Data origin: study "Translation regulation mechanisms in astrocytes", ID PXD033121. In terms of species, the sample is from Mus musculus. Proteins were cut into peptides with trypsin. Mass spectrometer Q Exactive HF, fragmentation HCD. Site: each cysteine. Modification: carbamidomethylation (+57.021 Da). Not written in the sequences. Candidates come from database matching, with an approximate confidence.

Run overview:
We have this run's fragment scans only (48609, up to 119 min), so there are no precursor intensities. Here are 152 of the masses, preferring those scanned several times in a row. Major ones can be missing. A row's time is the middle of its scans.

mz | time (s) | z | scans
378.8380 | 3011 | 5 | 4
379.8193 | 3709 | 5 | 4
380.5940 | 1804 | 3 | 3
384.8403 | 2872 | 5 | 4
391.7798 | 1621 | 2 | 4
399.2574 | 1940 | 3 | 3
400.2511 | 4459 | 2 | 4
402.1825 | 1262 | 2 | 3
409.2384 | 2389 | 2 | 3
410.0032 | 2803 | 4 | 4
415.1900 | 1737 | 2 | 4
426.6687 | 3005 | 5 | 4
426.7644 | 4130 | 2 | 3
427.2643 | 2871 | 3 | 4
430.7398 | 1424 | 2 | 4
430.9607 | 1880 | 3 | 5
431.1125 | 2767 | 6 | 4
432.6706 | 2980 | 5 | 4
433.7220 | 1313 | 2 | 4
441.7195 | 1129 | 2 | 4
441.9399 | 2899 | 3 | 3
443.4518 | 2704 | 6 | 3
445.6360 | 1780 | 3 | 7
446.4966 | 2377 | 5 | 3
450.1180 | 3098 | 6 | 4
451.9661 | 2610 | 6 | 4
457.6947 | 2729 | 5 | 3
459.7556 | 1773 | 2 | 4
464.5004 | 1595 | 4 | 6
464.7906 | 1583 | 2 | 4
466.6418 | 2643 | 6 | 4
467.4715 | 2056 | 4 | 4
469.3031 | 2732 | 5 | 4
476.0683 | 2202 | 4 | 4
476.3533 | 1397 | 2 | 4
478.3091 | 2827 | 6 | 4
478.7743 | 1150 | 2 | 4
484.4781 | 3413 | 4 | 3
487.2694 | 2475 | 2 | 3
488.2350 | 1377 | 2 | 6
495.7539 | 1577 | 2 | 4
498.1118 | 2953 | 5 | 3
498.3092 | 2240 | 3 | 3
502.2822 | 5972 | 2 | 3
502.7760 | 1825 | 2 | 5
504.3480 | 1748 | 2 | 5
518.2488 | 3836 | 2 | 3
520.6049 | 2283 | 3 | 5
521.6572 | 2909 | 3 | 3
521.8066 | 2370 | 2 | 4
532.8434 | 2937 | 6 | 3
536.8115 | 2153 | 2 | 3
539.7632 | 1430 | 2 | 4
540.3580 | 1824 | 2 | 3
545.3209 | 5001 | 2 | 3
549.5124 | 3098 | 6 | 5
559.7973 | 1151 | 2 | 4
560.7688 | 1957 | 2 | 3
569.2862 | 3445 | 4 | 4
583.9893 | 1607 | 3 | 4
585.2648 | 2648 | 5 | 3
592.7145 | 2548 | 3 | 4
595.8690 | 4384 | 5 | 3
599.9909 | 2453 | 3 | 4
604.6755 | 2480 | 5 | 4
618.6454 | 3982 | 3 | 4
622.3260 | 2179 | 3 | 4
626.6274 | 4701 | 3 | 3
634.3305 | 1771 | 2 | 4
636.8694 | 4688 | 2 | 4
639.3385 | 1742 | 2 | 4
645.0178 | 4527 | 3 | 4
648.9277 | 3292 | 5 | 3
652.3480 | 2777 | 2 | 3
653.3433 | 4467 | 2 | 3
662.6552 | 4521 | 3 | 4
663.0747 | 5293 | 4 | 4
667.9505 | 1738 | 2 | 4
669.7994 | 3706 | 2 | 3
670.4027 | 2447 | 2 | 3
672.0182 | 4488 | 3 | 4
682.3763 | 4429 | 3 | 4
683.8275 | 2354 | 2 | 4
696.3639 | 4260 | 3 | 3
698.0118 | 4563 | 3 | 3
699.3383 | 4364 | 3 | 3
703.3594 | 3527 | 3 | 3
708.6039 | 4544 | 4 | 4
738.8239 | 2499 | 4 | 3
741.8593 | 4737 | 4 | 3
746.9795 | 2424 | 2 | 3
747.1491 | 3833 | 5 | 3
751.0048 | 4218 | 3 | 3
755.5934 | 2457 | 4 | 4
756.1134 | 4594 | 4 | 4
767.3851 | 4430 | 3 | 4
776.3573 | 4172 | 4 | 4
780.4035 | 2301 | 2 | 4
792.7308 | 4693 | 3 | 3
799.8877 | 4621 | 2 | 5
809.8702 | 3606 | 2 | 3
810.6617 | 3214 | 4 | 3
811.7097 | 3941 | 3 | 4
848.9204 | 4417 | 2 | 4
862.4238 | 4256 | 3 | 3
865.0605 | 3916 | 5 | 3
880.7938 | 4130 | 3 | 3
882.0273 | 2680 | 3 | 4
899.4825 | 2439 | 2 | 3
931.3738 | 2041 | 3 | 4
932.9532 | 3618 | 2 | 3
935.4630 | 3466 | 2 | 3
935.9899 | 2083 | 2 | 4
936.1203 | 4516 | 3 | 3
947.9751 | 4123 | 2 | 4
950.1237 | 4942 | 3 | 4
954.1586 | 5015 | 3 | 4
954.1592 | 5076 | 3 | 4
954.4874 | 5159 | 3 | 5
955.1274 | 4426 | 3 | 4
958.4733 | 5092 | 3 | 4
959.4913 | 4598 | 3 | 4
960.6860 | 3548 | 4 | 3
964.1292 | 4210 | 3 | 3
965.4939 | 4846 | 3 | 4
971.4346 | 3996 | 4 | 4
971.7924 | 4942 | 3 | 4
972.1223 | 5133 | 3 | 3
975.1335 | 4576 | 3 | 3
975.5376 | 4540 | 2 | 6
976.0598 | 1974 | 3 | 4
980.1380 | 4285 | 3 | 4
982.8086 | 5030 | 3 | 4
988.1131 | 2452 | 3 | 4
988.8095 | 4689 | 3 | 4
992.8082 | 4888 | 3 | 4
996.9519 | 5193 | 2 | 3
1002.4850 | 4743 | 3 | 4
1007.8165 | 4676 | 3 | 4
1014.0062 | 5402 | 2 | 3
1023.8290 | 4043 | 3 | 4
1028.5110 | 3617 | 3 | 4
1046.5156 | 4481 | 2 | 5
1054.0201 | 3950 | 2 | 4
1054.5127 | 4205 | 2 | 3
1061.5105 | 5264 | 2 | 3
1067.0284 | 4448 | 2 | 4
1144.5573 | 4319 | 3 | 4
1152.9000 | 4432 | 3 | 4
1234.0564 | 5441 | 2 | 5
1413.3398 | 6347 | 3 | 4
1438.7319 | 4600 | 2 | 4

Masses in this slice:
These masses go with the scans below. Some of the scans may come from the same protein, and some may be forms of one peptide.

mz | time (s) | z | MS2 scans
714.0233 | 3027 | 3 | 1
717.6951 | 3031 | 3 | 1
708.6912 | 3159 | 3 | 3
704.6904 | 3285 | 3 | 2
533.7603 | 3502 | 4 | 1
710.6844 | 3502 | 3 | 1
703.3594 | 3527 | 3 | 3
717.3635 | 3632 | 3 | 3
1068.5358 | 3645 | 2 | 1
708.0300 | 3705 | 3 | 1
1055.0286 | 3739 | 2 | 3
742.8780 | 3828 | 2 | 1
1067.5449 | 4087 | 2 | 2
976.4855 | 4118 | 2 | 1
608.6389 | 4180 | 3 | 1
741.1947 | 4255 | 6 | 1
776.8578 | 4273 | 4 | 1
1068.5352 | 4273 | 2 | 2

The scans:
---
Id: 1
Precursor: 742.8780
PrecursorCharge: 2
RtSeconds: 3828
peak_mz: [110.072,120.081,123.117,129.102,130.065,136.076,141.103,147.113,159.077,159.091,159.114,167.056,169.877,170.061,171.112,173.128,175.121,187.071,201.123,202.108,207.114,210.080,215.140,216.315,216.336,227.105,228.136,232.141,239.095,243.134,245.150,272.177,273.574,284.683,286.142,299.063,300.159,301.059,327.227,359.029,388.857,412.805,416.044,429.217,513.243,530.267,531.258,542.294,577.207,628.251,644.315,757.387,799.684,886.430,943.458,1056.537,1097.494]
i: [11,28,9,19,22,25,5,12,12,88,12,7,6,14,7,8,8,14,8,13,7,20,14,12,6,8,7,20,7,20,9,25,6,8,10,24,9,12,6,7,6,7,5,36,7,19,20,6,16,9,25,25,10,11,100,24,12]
Leading candidate: LEWIGEINPSNGR (very strong)
From: IgG1 heavy chain VDJ region (Ighv1-62, X5J5R3)
Labelled peaks: 159.077 is internal GE-CO; 159.091 is W immonium; 171.112 is internal IG; 175.121 is y1; 187.071 is internal GE; 215.140 is a2; 228.136 is internal IN; 232.141 is y2; 243.134 is b2; 429.217 is b3; 513.243 is y5-NH3; 530.267 is y5; 542.294 is b4; 644.315 is y6; 757.387 is y7; 886.430 is y8; 943.458 is y9; 1056.537 is y10

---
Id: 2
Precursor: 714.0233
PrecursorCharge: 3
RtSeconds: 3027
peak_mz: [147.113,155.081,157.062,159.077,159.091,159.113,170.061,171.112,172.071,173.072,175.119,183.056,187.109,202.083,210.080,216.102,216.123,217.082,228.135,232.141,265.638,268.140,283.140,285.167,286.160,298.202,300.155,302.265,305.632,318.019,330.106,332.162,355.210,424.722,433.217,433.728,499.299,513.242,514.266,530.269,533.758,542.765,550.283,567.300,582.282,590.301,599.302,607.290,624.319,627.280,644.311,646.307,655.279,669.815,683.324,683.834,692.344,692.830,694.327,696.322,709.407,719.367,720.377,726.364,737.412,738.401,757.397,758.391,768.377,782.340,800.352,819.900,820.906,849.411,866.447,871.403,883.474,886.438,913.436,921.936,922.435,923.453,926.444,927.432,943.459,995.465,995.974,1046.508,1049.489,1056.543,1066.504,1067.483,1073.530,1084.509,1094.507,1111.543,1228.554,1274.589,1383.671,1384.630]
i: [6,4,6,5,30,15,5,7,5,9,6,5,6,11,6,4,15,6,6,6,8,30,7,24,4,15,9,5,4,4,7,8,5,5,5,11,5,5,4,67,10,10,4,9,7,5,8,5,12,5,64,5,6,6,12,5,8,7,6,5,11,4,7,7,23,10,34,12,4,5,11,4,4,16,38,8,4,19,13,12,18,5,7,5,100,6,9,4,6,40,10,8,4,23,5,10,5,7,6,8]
Compared with scan 1, the neutral mass is about 655.31 Da heavier. Recurring here: scan 1's y1, y2, y5, y6, y7, y8, y9 and y10. Shifted by that mass: scan 1's b3 to 1084.509 (b9 here).
Leading candidate: QRPGQGLEW(diox)IGEINPSNGR (strong)
From: IgG1 heavy chain VDJ region (Ighv1-62, X5J5R3)
Labelled peaks: 155.081 is internal PG; 159.091 is W immonium; 171.112 is internal GL; 172.071 is internal NG; 175.119 is y1; 202.083 is internal SN; 228.135 is internal IN; 232.141 is y2; 265.638 is y5^2; 268.140 is b2-NH3; 283.140 is internal PGQ; 285.167 is b2; 300.155 is internal GLE; 332.162 is internal W(diox)I; 424.722 is b8-H2O^2; 433.217 is y4; 433.728 is b8^2; 513.242 is y5-NH3; 530.269 is y5; 533.758 is b9-H2O^2; 542.765 is b9^2; 567.300 is b5; 590.301 is b10-H2O^2; 599.302 is b10^2; 607.290 is b6-NH3; 624.319 is b6; 627.280 is y6-NH3; 644.311 is y6; 683.324 is b12-H2O^2; 692.344 is b12^2; 709.407 is a7; 720.377 is b7-NH3; 737.412 is b7; 757.397 is y7; 866.447 is b8; 871.403 is y16-NH3^2; 886.438 is y8; 943.459 is y9; 1056.543 is y10; 1066.504 is b9-H2O; 1067.483 is b9-NH3; 1084.509 is b9; 1383.671 is b12

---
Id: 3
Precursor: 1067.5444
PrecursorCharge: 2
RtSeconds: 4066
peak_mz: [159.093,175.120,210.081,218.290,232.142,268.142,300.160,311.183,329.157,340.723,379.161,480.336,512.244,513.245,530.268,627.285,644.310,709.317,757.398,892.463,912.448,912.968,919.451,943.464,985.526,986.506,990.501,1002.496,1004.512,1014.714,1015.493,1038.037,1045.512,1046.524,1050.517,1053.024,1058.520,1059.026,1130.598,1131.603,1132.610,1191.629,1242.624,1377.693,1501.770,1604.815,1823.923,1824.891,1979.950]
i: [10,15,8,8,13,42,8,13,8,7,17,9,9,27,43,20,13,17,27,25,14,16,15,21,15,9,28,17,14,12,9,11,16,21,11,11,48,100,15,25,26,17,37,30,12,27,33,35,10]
Relative to scan 2, the neutral mass is about 5.97 Da lighter. The peaks in common include scan 2's y1, y2, y5, y6, y7 and y9. Moved by the same mass: scan 2's b12 to 1377.693.
Leading candidate: (+26)-QRPGQGLEWIGEINPSNGR (moderate)
From: IgG1 heavy chain VDJ region (Ighv1-62, X5J5R3), if the peptide is right
Labelled peaks: 159.093 is W immonium; 175.120 is y1; 232.142 is y2; 311.183 is b2; 329.157 is y3-NH3; 513.245 is y5-NH3; 530.268 is y5; 627.285 is y6-NH3; 644.310 is y6; 757.398 is y7; 892.463 is b8; 912.448 is y17^2; 943.464 is y9; 990.501 is y18^2; 1059.026 is p-NH3^2; 1191.629 is b10; 1242.624 is y11; 1377.693 is b12; 1604.815 is b14; 1823.923 is y17

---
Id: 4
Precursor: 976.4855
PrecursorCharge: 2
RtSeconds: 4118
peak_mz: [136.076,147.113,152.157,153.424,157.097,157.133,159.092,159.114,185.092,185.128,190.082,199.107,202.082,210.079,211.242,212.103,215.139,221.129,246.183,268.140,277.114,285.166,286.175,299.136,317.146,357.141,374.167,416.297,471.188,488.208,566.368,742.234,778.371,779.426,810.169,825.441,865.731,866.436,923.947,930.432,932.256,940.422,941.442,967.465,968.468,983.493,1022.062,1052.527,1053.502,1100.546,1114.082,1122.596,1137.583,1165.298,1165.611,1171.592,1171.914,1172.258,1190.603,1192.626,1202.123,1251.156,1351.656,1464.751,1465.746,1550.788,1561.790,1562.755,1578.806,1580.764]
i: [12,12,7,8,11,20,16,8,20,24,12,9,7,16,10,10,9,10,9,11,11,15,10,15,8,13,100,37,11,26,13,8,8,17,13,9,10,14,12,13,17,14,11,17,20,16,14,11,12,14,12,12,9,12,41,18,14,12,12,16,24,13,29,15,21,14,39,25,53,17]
Leading candidate: QRPGQGLEWIGEINPSNG (very strong)
From: IgG1 heavy chain VDJ region (Ighv1-62, X5J5R3)
Labelled peaks: 159.092 is W immonium; 190.082 is y2; 268.140 is b2-NH3; 277.114 is y3; 285.166 is b2; 299.136 is internal NPS; 357.141 is y4-NH3; 374.167 is y4; 471.188 is y5-NH3; 488.208 is y5; 866.436 is b8; 967.465 is p-H2O^2; 1052.527 is b9; 1165.611 is b10; 1351.656 is b12; 1464.751 is b13; 1465.746 is b13+i; 1561.790 is b14-NH3; 1578.806 is b14

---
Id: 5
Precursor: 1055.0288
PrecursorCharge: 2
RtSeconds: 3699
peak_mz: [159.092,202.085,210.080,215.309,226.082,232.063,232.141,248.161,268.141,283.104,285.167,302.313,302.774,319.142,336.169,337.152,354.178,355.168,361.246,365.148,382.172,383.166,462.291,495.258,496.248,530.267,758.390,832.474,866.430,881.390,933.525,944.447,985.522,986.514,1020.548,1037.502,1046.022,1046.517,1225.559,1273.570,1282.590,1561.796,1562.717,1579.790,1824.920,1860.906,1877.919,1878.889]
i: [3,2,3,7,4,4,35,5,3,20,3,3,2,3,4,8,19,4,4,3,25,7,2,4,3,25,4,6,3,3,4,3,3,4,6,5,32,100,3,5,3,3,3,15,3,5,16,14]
Leading candidate: QRPGQGLEWIGEIN(deam)PSNGR (weak); or QRPGQGLEWIGEINPSN(deam)GR (very weak)
From: IgG1 heavy chain VDJ region (Ighv1-62, X5J5R3), if the peptide is right
Labelled peaks (top candidate): 159.092 is W immonium; 202.085 is internal SN; 232.141 is y2; 268.141 is b2-NH3; 285.167 is b2; 530.267 is y5; 758.390 is y7; 944.447 is y9; 1046.022 is p-H2O^2; 1046.517 is p-NH3^2; 1561.796 is b14-H2O; 1579.790 is b14; 1860.906 is b17-NH3; 1877.919 is b17

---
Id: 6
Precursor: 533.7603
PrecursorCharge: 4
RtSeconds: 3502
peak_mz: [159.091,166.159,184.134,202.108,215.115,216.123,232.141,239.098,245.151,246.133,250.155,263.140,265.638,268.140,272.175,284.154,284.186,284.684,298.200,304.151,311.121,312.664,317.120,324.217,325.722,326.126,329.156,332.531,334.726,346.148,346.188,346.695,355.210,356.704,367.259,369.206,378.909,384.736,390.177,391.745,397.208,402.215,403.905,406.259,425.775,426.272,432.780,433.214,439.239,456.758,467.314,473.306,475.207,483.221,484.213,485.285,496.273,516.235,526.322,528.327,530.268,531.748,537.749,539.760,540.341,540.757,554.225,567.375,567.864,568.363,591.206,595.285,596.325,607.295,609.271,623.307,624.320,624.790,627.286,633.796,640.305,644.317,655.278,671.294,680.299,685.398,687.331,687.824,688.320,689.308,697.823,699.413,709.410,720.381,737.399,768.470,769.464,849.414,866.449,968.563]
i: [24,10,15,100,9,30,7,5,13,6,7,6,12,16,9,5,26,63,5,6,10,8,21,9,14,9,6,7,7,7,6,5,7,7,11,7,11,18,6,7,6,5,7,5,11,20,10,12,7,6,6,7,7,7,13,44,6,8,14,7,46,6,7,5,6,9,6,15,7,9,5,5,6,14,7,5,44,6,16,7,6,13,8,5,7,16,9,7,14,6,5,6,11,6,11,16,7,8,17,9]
Against scan 2, the neutral mass is about 8.04 Da lighter. Shared peaks include that scan's b6, b7, b8, y2, y4, y5, y5^2 and y6. Moved by the same mass, divided by the ion's charge: that scan's b12^2 to 688.320.
Leading candidate: QRPGQGLEWIGEINPSNGR with an aluminium ion in place of three protons (+23.958 Da); the site is not settled (strong)
From: IgG1 heavy chain VDJ region (Ighv1-62, X5J5R3)
Labelled peaks: 159.091 is W immonium; 215.115 is y2-NH3; 232.141 is y2; 265.638 is y5^2; 268.140 is b2-NH3; 284.154 is b5^2; 304.151 is b6-NH3^2; 312.664 is b6^2; 329.156 is y3-NH3; 346.188 is y3; 369.206 is b7^2; 433.214 is y4; 439.239 is b4; 475.207 is y9-H2O^2; 484.213 is y9^2; 530.268 is y5; 531.748 is y10-H2O^2; 540.757 is y10^2; 596.325 is a6; 607.295 is b6-NH3; 624.320 is b6; 624.790 is y11-H2O^2; 627.286 is y6-NH3; 633.796 is y11^2; 644.317 is y6; 688.320 is b12^2; 689.308 is y12-H2O^2; 709.410 is a7; 720.381 is b7-NH3; 737.399 is b7; 849.414 is b8-NH3; 866.449 is b8

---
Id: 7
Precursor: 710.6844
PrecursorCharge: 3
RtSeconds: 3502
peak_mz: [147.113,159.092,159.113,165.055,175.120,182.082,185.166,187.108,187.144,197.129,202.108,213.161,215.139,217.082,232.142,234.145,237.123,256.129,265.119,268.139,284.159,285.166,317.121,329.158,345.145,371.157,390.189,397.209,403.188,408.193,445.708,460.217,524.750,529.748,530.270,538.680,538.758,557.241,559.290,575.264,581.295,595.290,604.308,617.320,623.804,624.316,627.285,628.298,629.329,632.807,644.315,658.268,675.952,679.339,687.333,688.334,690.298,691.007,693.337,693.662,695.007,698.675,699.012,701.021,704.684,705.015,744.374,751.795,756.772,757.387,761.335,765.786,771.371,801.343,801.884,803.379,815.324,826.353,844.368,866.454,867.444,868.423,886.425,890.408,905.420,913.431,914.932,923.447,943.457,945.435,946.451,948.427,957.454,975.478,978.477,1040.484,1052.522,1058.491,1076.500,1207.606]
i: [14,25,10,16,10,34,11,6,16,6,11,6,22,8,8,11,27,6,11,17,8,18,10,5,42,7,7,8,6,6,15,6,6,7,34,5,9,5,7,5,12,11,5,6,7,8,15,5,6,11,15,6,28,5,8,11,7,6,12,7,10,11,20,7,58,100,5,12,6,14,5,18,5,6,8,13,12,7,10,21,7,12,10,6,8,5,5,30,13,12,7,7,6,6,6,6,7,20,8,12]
Leading candidate: not identified

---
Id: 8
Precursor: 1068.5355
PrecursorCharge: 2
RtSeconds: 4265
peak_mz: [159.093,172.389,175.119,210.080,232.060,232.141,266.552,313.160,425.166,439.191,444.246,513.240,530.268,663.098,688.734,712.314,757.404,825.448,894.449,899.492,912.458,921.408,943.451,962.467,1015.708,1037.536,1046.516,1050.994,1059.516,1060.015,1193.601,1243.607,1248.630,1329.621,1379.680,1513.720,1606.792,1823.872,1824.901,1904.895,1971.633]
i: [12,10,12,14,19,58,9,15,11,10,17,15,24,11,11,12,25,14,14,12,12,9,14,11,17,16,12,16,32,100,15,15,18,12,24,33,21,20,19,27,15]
Leading candidate: (fo)-QRPGQGLEWIGEINPSNGR (very weak)
From: IgG1 heavy chain VDJ region (Ighv1-62, X5J5R3), if the peptide is right
Labelled peaks: 159.093 is W immonium; 175.119 is y1; 232.141 is y2; 313.160 is b2; 513.240 is y5-NH3; 530.268 is y5; 757.404 is y7; 894.449 is b8; 912.458 is y17^2; 943.451 is y9; 1059.516 is p-H2O^2; 1060.015 is p-NH3^2; 1193.601 is b10; 1379.680 is b12; 1606.792 is b14; 1823.872 is y17; 1904.895 is b17

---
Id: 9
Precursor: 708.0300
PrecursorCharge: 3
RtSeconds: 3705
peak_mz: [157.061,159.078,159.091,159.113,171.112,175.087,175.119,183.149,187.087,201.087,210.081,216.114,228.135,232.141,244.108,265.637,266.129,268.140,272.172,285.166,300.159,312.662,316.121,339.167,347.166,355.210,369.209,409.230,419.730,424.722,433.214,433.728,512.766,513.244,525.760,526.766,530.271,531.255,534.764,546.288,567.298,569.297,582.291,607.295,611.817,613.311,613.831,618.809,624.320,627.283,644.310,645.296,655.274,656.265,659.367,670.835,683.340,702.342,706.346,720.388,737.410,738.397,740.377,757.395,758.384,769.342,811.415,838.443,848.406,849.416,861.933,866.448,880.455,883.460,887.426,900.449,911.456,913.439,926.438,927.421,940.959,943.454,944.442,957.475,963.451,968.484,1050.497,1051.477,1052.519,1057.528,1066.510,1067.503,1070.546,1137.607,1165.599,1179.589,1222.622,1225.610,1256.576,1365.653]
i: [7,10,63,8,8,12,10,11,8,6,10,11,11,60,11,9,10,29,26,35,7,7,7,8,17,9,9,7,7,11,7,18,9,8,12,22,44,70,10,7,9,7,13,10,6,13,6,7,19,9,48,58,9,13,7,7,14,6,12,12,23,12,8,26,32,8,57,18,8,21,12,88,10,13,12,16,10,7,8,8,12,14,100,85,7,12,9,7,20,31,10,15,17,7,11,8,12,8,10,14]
Compared with scan 6, this peptide measures about 9.94 Da lighter. The peaks in common include that scan's b7, b7^2, b8, y2, y4, y5, y5^2 and y6. Moved by the same mass, divided by the ion's charge: scan 6's b12^2 to 683.340.
Leading candidate: QRPGQGLEWIGE(me)INPSNGR (strong)
From: IgG1 heavy chain VDJ region (Ighv1-62, X5J5R3)
Labelled peaks: 159.091 is W immonium; 171.112 is internal GL; 175.119 is y1; 201.087 is internal GE(me); 228.135 is internal IN; 232.141 is y2; 265.637 is y5^2; 268.140 is b2-NH3; 285.166 is b2; 312.662 is b6^2; 369.209 is b7^2; 424.722 is b8-H2O^2; 433.214 is y4; 433.728 is b8^2; 513.244 is y5-NH3; 526.766 is b9^2; 530.271 is y5; 567.298 is b5; 582.291 is internal PGQGLE; 607.295 is b6-NH3; 611.817 is b11^2; 613.311 is y17^3; 624.320 is b6; 627.283 is y6-NH3; 644.310 is y6; 683.340 is b12^2; 702.342 is p-NH3^3; 720.388 is b7-NH3; 737.410 is b7; 740.377 is y7-NH3; 757.395 is y7; 849.416 is b8-NH3; 861.933 is y16-H2O^2; 866.448 is b8; 880.455 is b16-NH3^2; 900.449 is y8; 957.475 is y9; 1052.519 is b9; 1070.546 is y10; 1137.607 is a10; 1165.599 is b10; 1222.622 is b11

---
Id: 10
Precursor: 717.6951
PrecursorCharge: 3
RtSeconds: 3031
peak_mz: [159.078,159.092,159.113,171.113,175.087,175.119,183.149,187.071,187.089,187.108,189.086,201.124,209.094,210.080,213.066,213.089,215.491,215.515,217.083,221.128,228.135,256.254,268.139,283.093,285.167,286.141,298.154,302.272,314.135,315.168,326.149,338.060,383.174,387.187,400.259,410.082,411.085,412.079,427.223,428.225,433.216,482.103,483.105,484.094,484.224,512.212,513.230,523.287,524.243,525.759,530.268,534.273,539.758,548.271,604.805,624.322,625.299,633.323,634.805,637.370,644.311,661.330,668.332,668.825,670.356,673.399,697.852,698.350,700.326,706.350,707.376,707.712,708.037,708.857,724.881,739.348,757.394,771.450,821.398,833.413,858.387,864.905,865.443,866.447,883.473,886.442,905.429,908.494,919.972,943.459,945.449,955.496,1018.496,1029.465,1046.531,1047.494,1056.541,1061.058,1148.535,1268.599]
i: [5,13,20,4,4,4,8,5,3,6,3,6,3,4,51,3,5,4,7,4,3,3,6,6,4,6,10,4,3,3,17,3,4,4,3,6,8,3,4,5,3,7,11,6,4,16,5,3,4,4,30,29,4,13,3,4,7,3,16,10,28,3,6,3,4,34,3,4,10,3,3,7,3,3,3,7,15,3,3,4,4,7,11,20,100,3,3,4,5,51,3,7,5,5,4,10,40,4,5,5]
Leading candidate: unidentified

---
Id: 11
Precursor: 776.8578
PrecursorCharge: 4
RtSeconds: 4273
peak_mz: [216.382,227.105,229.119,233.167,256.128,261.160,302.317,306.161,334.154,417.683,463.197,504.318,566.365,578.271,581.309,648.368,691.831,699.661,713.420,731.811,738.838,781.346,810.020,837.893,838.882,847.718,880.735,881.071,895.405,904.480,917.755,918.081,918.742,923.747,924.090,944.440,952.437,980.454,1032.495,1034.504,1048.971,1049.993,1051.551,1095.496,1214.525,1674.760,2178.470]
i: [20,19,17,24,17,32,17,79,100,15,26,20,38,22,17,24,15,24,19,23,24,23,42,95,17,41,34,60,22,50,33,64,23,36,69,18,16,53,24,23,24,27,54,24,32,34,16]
Leading candidate: not identified

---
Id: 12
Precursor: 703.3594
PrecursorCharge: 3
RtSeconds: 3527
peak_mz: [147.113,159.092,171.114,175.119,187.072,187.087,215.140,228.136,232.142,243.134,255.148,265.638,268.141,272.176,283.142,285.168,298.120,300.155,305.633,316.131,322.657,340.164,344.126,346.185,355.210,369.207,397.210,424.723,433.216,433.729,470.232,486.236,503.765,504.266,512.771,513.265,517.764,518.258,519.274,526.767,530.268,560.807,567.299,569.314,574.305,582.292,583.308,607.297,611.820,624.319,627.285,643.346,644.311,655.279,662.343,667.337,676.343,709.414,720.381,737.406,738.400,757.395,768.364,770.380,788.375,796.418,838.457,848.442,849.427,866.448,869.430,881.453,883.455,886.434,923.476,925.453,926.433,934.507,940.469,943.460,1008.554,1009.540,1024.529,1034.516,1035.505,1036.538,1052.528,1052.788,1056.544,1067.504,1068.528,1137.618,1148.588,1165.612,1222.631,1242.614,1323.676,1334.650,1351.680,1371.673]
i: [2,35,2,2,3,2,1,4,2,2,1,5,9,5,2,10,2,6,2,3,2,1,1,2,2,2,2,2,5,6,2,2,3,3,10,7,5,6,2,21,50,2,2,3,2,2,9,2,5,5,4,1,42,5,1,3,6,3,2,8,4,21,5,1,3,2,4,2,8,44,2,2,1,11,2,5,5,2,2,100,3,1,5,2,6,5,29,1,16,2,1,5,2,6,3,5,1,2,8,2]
Compared with scan 9, this peptide measures about 14.01 Da lighter. Recurring here: that scan's b11^2, y1, y2, y4, y5, y5^2, y6 and y7. Shifted by that mass, divided by the ion's charge: scan 9's b12^2 to 676.343, y8 to 886.434, y9 to 943.460, y10 to 1056.544.
Leading candidate: QRPGQGLEWIGEINPSNGR (very strong)
From: IgG1 heavy chain VDJ region (Ighv1-62, X5J5R3)
Labelled peaks: 159.092 is W immonium; 171.114 is internal GL; 175.119 is y1; 187.072 is internal GE; 215.140 is internal LE-CO; 228.136 is internal IN; 232.142 is y2; 243.134 is internal LE; 265.638 is y5^2; 268.141 is b2-NH3; 283.142 is internal PGQ; 285.168 is b2; 298.120 is internal EW-H2O; 300.155 is internal GLE; 316.131 is internal EW; 322.657 is y6^2; 340.164 is internal PGQG; 346.185 is y3; 369.207 is b7^2; 424.723 is b8-H2O^2; 433.216 is y4; 433.729 is b8^2; 486.236 is internal GLEW; 517.764 is b9-H2O^2; 518.258 is b9-NH3^2; 526.767 is b9^2; 530.268 is y5; 567.299 is b5; 574.305 is b10-H2O^2; 582.292 is internal PGQGLE; 583.308 is b10^2; 607.297 is b6-NH3; 611.820 is b11^2; 624.319 is b6; 627.285 is y6-NH3; 644.311 is y6; 667.337 is b12-H2O^2; 676.343 is b12^2; 709.414 is a7; 720.381 is b7-NH3; 737.406 is b7; 757.395 is y7; 838.457 is a8; 848.442 is b8-H2O; 849.427 is b8-NH3; 866.448 is b8; 886.434 is y8; 925.453 is y9-H2O; 926.433 is y9-NH3; 943.460 is y9; 1024.529 is a9; 1034.516 is b9-H2O; 1035.505 is b9-NH3; 1052.528 is b9; 1056.544 is y10; 1137.618 is a10; 1148.588 is b10-NH3; 1165.612 is b10; 1222.631 is b11; 1242.614 is y11; 1323.676 is a12; 1334.650 is b12-NH3; 1351.680 is b12; 1371.673 is y12

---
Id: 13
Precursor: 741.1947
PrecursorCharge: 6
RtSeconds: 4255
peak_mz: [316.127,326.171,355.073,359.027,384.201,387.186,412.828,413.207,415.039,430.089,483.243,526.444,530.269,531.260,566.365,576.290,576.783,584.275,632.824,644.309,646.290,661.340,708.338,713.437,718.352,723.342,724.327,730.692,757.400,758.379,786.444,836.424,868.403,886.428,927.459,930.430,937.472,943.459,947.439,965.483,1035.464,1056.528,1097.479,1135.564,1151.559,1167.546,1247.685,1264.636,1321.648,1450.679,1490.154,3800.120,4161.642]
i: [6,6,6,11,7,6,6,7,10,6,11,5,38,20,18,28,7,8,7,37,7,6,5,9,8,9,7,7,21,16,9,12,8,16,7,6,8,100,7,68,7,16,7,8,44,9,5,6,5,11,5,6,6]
Leading candidate: LSCKASGYTFTSYWMHWVKQRPGQGLEWIGEINPSNGR with an M+1 precursor (weak); or LSCKASGYTFTSYWMHWVKQ(deam)RPGQGLEWIGEINPSNGR (very weak); or LSCKASGYTFTSYWMHWVKQRPGQ(deam)GLEWIGEINPSNGR (very weak)
From: IgG1 heavy chain VDJ region (Ighv1-62, X5J5R3), if the peptide is right
Labelled peaks (top candidate): 530.269 is y5; 644.309 is y6; 757.400 is y7; 886.428 is y8; 943.459 is y9; 1056.528 is y10; 1167.546 is b19^2; 1450.679 is b24^2

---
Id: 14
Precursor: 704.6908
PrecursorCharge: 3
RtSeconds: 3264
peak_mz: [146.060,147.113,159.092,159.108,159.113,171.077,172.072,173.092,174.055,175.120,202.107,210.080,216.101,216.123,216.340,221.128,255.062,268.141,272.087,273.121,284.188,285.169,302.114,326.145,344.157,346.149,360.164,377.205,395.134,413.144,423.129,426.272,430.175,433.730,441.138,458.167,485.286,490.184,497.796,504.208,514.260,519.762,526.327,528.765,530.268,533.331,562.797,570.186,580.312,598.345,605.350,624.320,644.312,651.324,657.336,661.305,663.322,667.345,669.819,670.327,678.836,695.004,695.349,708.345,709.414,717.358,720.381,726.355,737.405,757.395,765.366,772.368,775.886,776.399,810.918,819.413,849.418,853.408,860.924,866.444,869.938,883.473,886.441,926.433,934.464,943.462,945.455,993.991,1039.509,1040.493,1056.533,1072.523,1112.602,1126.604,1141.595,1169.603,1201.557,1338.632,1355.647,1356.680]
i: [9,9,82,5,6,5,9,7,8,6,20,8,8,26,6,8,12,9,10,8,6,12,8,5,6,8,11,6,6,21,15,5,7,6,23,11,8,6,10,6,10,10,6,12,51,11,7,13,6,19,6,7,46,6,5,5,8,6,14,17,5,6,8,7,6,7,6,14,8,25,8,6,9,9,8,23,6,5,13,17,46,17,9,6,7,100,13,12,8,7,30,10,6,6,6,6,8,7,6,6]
Against scan 12, the neutral mass is about 3.99 Da heavier. Shared peaks include scan 12's b8, b8^2, y1, y5, y6, y7, y8 and y9. Moved by the same mass, divided by the ion's charge: that scan's b9 to 1056.533, b9^2 to 528.765, b10 to 1169.603, b12 to 1355.647.
Leading candidate: QRPGQGLEW(kyn)IGEINPSNGR (strong)
From: IgG1 heavy chain VDJ region (Ighv1-62, X5J5R3)
Labelled peaks: 159.092 is W immonium; 172.072 is internal NG; 175.120 is y1; 268.141 is b2-NH3; 285.169 is b2; 433.730 is b8^2; 519.762 is b9-H2O^2; 528.765 is b9^2; 530.268 is y5; 624.320 is b6; 644.312 is y6; 669.819 is b12-NH3^2; 709.414 is a7; 720.381 is b7-NH3; 726.355 is b13-NH3^2; 737.405 is b7; 757.395 is y7; 849.418 is b8-NH3; 866.444 is b8; 886.441 is y8; 926.433 is y9-NH3; 943.462 is y9; 1039.509 is b9-NH3; 1056.533 is b9; 1169.603 is b10; 1338.632 is b12-NH3; 1355.647 is b12

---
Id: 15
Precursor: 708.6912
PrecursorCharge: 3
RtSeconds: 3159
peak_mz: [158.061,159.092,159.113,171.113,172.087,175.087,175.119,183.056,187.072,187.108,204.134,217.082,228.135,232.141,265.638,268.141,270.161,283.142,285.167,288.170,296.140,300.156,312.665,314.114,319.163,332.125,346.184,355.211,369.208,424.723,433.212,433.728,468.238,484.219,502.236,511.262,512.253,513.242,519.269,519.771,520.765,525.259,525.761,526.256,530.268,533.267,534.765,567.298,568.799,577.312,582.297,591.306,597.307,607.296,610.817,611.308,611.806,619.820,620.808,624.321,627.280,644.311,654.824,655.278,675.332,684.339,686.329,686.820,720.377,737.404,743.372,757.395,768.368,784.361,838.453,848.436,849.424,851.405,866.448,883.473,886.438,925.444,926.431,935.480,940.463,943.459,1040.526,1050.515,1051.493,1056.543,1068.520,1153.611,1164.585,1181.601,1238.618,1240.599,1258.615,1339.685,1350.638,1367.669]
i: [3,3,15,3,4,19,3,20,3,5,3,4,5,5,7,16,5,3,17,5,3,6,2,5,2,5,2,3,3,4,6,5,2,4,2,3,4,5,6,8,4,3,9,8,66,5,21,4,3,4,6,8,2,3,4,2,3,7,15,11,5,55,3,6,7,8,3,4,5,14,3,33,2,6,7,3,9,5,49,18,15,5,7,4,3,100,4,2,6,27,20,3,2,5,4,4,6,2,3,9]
Against scan 12, this peptide measures about 16.00 Da heavier. The peaks in common include scan 12's y4, y5, y5^2, y6, y7, y8, y9 and y10. Moved by the same mass, divided by the ion's charge: that scan's b9 to 1068.520, b9^2 to 534.765, b10 to 1181.601, b10^2 to 591.306, b11 to 1238.618.
Leading candidate: QRPGQGLEW(ox)IGEINPSNGR (strong)
From: IgG1 heavy chain VDJ region (Ighv1-62, X5J5R3)
Labelled peaks: 159.092 is W immonium; 171.113 is internal GL; 175.119 is y1; 187.072 is internal GE; 228.135 is internal IN; 232.141 is y2; 265.638 is y5^2; 268.141 is b2-NH3; 283.142 is internal PGQ; 285.167 is b2; 300.156 is internal GLE; 312.665 is b6^2; 314.114 is internal EW(ox)-H2O; 332.125 is internal EW(ox); 346.184 is y3; 369.208 is b7^2; 424.723 is b8-H2O^2; 433.212 is y4; 433.728 is b8^2; 512.253 is y5-H2O; 513.242 is y5-NH3; 519.771 is y10-H2O^2; 525.761 is b9-H2O^2; 526.256 is b9-NH3^2; 530.268 is y5; 534.765 is b9^2; 567.298 is b5; 582.297 is b10-H2O^2; 591.306 is b10^2; 607.296 is b6-NH3; 610.817 is b11-H2O^2; 611.308 is b11-NH3^2; 611.806 is b11-NH3^2+i; 619.820 is b11^2; 620.808 is y11-H2O^2; 624.321 is b6; 627.280 is y6-NH3; 644.311 is y6; 675.332 is b12-H2O^2; 684.339 is b12^2; 720.377 is b7-NH3; 737.404 is b7; 757.395 is y7; 838.453 is a8; 848.436 is b8-H2O; 849.424 is b8-NH3; 866.448 is b8; 886.438 is y8; 925.444 is y9-H2O; 926.431 is y9-NH3; 943.459 is y9; 1040.526 is a9; 1050.515 is b9-H2O; 1051.493 is b9-NH3; 1056.543 is y10; 1068.520 is b9; 1153.611 is a10; 1164.585 is b10-NH3; 1181.601 is b10; 1238.618 is b11; 1240.599 is y11-H2O; 1258.615 is y11; 1350.638 is b12-NH3; 1367.669 is b12

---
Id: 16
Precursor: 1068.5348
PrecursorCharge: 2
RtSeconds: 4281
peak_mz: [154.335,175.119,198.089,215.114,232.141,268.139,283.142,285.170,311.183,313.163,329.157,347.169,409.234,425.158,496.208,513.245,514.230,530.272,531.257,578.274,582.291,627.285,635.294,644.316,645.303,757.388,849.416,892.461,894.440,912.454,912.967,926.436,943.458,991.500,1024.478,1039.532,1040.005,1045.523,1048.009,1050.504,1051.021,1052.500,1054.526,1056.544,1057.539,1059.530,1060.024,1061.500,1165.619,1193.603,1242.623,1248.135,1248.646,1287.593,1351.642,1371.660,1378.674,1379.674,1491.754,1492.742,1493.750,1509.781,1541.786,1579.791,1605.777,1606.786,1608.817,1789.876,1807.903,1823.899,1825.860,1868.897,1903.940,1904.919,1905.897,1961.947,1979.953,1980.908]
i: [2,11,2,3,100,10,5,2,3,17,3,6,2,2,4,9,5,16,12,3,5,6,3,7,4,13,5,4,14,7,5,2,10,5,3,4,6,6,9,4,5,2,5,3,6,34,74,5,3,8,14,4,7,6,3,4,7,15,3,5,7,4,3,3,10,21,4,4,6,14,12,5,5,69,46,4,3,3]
Relative to scan 12, the neutral mass is about 28.00 Da heavier. Recurring here: scan 12's y2, y5, y6, y7, y9, y10, y11 and y12. Moved by the same mass: scan 12's b2 to 313.163, b8 to 894.440, b10 to 1193.603, b12 to 1379.674.
Leading candidate: (fo)-QRPGQGLEWIGEINPSNGR (moderate)
From: IgG1 heavy chain VDJ region (Ighv1-62, X5J5R3), if the peptide is right
Labelled peaks: 175.119 is y1; 215.114 is y2-NH3; 232.141 is y2; 283.142 is internal PGQ; 285.170 is a2; 311.183 is internal RPG; 313.163 is b2; 329.157 is y3-NH3; 513.245 is y5-NH3; 530.272 is y5; 578.274 is b5-NH3; 582.291 is internal PGQGLE; 627.285 is y6-NH3; 635.294 is b6-NH3; 644.316 is y6; 757.388 is y7; 894.440 is b8; 912.454 is y17^2; 926.436 is y9-NH3; 943.458 is y9; 1039.532 is y10-NH3; 1056.544 is y10; 1059.530 is p-H2O^2; 1060.024 is p-NH3^2; 1193.603 is b10; 1242.623 is y11; 1371.660 is y12; 1379.674 is b12; 1492.742 is b13; 1493.750 is b13+i; 1541.786 is y14; 1606.786 is b14; 1823.899 is y17; 1904.919 is b17; 1961.947 is b18

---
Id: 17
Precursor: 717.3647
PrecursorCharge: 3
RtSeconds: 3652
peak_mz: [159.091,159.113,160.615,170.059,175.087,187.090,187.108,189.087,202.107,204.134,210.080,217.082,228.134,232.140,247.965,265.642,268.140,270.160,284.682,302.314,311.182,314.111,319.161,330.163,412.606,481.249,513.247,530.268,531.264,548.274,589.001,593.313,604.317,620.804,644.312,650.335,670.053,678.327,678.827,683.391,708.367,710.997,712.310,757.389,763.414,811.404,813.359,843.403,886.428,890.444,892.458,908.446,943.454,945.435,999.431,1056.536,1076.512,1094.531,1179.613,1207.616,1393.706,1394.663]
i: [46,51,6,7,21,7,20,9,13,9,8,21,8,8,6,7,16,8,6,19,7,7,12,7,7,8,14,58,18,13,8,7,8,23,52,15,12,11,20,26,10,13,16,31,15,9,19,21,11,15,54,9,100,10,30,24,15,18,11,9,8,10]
Leading candidate: (ac)-QRPGQGLEWIGEINPSNGR (weak)
From: IgG1 heavy chain VDJ region (Ighv1-62, X5J5R3), if the peptide is right
Labelled peaks: 159.091 is W immonium; 228.134 is internal IN; 232.140 is y2; 265.642 is y5^2; 311.182 is internal RPG; 481.249 is b4; 513.247 is y5-NH3; 530.268 is y5; 604.317 is b10^2; 644.312 is y6; 757.389 is y7; 886.428 is y8; 890.444 is b8-H2O; 908.446 is b8; 943.454 is y9; 1056.536 is y10; 1076.512 is b9-H2O; 1094.531 is b9; 1207.616 is b10; 1393.706 is b12

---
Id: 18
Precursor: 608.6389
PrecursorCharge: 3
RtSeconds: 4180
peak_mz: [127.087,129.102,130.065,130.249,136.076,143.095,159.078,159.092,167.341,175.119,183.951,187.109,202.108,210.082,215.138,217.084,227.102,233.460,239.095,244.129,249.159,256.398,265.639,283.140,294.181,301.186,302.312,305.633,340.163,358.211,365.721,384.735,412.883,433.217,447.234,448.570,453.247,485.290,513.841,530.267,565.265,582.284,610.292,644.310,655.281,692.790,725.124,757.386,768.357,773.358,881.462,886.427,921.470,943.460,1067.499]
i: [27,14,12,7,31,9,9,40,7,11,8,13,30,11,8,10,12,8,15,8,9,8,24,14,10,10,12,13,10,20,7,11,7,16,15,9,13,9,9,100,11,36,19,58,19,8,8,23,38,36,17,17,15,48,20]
Relative to scan 12, this peptide measures about 284.16 Da lighter. Recurring here: that scan's y1, y4, y5, y5^2, y6, y7, y8 and y9. Moved by the same mass: that scan's b5 to 283.140 (b3 here), b6 to 340.163 (b4 here), b7 to 453.247 (b5 here), b8 to 582.284 (b6 here), b9 to 768.357 (b7 here).
Leading candidate: PGQGLEWIGEINPSNGR (very strong)
From: IgG1 heavy chain VDJ region (Ighv1-62, X5J5R3)
Labelled peaks: 127.087 is a2; 159.092 is W immonium; 175.119 is y1; 265.639 is y5^2; 283.140 is b3; 340.163 is b4; 433.217 is y4; 453.247 is b5; 530.267 is y5; 565.265 is b6-NH3; 582.284 is b6; 644.310 is y6; 757.386 is y7; 768.357 is b7; 881.462 is b8; 886.427 is y8; 943.460 is y9; 1067.499 is b10

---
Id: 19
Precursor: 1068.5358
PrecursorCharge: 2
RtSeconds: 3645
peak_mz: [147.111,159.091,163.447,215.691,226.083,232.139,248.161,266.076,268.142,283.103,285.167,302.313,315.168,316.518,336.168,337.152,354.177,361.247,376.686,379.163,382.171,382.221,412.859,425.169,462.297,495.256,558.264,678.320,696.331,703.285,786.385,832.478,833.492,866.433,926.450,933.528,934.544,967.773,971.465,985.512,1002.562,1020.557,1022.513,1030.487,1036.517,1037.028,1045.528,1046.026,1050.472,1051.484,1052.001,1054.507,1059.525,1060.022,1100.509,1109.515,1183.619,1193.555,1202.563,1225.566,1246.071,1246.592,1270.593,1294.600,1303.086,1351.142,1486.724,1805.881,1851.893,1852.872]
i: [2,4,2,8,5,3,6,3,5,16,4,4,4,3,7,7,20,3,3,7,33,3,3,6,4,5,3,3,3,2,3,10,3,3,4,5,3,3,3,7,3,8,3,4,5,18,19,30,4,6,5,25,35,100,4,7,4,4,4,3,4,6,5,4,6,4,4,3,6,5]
Leading candidate: QRPGQGLEWIGEINPNDGR (very weak); or QRPGQGLEWIGEINPS(fo)NGR (very weak)
From: Ig heavy chain V region TEPC 1017 (P03980), if the peptide is right
Labelled peaks (top candidate): 159.091 is W immonium; 232.139 is y2; 268.142 is b2-NH3; 285.167 is b2; 382.221 is b3; 558.264 is y5; 866.433 is b8; 926.450 is y17^2; 971.465 is y9; 1059.525 is p-H2O^2; 1060.022 is p-NH3^2; 1270.593 is y11; 1851.893 is y17

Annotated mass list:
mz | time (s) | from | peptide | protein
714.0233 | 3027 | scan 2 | QRPGQGLEW(diox)IGEINPSNGR | Ighv1-62
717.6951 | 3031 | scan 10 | unknown | -
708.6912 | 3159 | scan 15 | QRPGQGLEW(ox)IGEINPSNGR | Ighv1-62
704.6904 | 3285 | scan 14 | QRPGQGLEW(kyn)IGEINPSNGR | Ighv1-62
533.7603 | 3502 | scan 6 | QRPGQGLEWIGEINPSNGR with an aluminium ion in place of three protons (+23.958 Da) (unlocalised) | Ighv1-62
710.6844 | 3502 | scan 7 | unknown | -
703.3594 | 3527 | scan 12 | QRPGQGLEWIGEINPSNGR | Ighv1-62
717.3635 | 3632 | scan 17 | (ac)-QRPGQGLEWIGEINPSNGR (only a guess) | Ighv1-62, if the peptide is right
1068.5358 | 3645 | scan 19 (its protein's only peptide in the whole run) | QRPGQGLEWIGEINPNDGR (only a guess) | Ig heavy chain V region TEPC 1017 (P03980), if the peptide is right (rests on one peptide)
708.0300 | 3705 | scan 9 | QRPGQGLEWIGE(me)INPSNGR | Ighv1-62
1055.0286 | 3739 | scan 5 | QRPGQGLEWIGEIN(deam)PSNGR (only a guess) | Ighv1-62, if the peptide is right
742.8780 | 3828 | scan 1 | LEWIGEINPSNGR | Ighv1-62
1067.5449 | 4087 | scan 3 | (+26)-QRPGQGLEWIGEINPSNGR (uncertain) | Ighv1-62, if the peptide is right
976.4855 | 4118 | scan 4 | QRPGQGLEWIGEINPSNG | Ighv1-62
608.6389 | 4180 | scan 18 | PGQGLEWIGEINPSNGR | Ighv1-62
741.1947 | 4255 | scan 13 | LSCKASGYTFTSYWMHWVKQRPGQGLEWIGEINPSNGR with an M+1 precursor (only a guess) | Ighv1-62, if the peptide is right
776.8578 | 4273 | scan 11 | unknown | -
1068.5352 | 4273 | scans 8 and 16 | (fo)-QRPGQGLEWIGEINPSNGR (uncertain) | Ighv1-62, if the peptide is right

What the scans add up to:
- Scans 1, 2, 4, 6, 9, 12, 14, 15 and 18: 4 peptides of IgG1 heavy chain VDJ region (Ighv1-62, X5J5R3). These scans cover residues 31-49 of its 115 residues. Scans 3, 5, 8, 13, 16 and 17 may belong here too.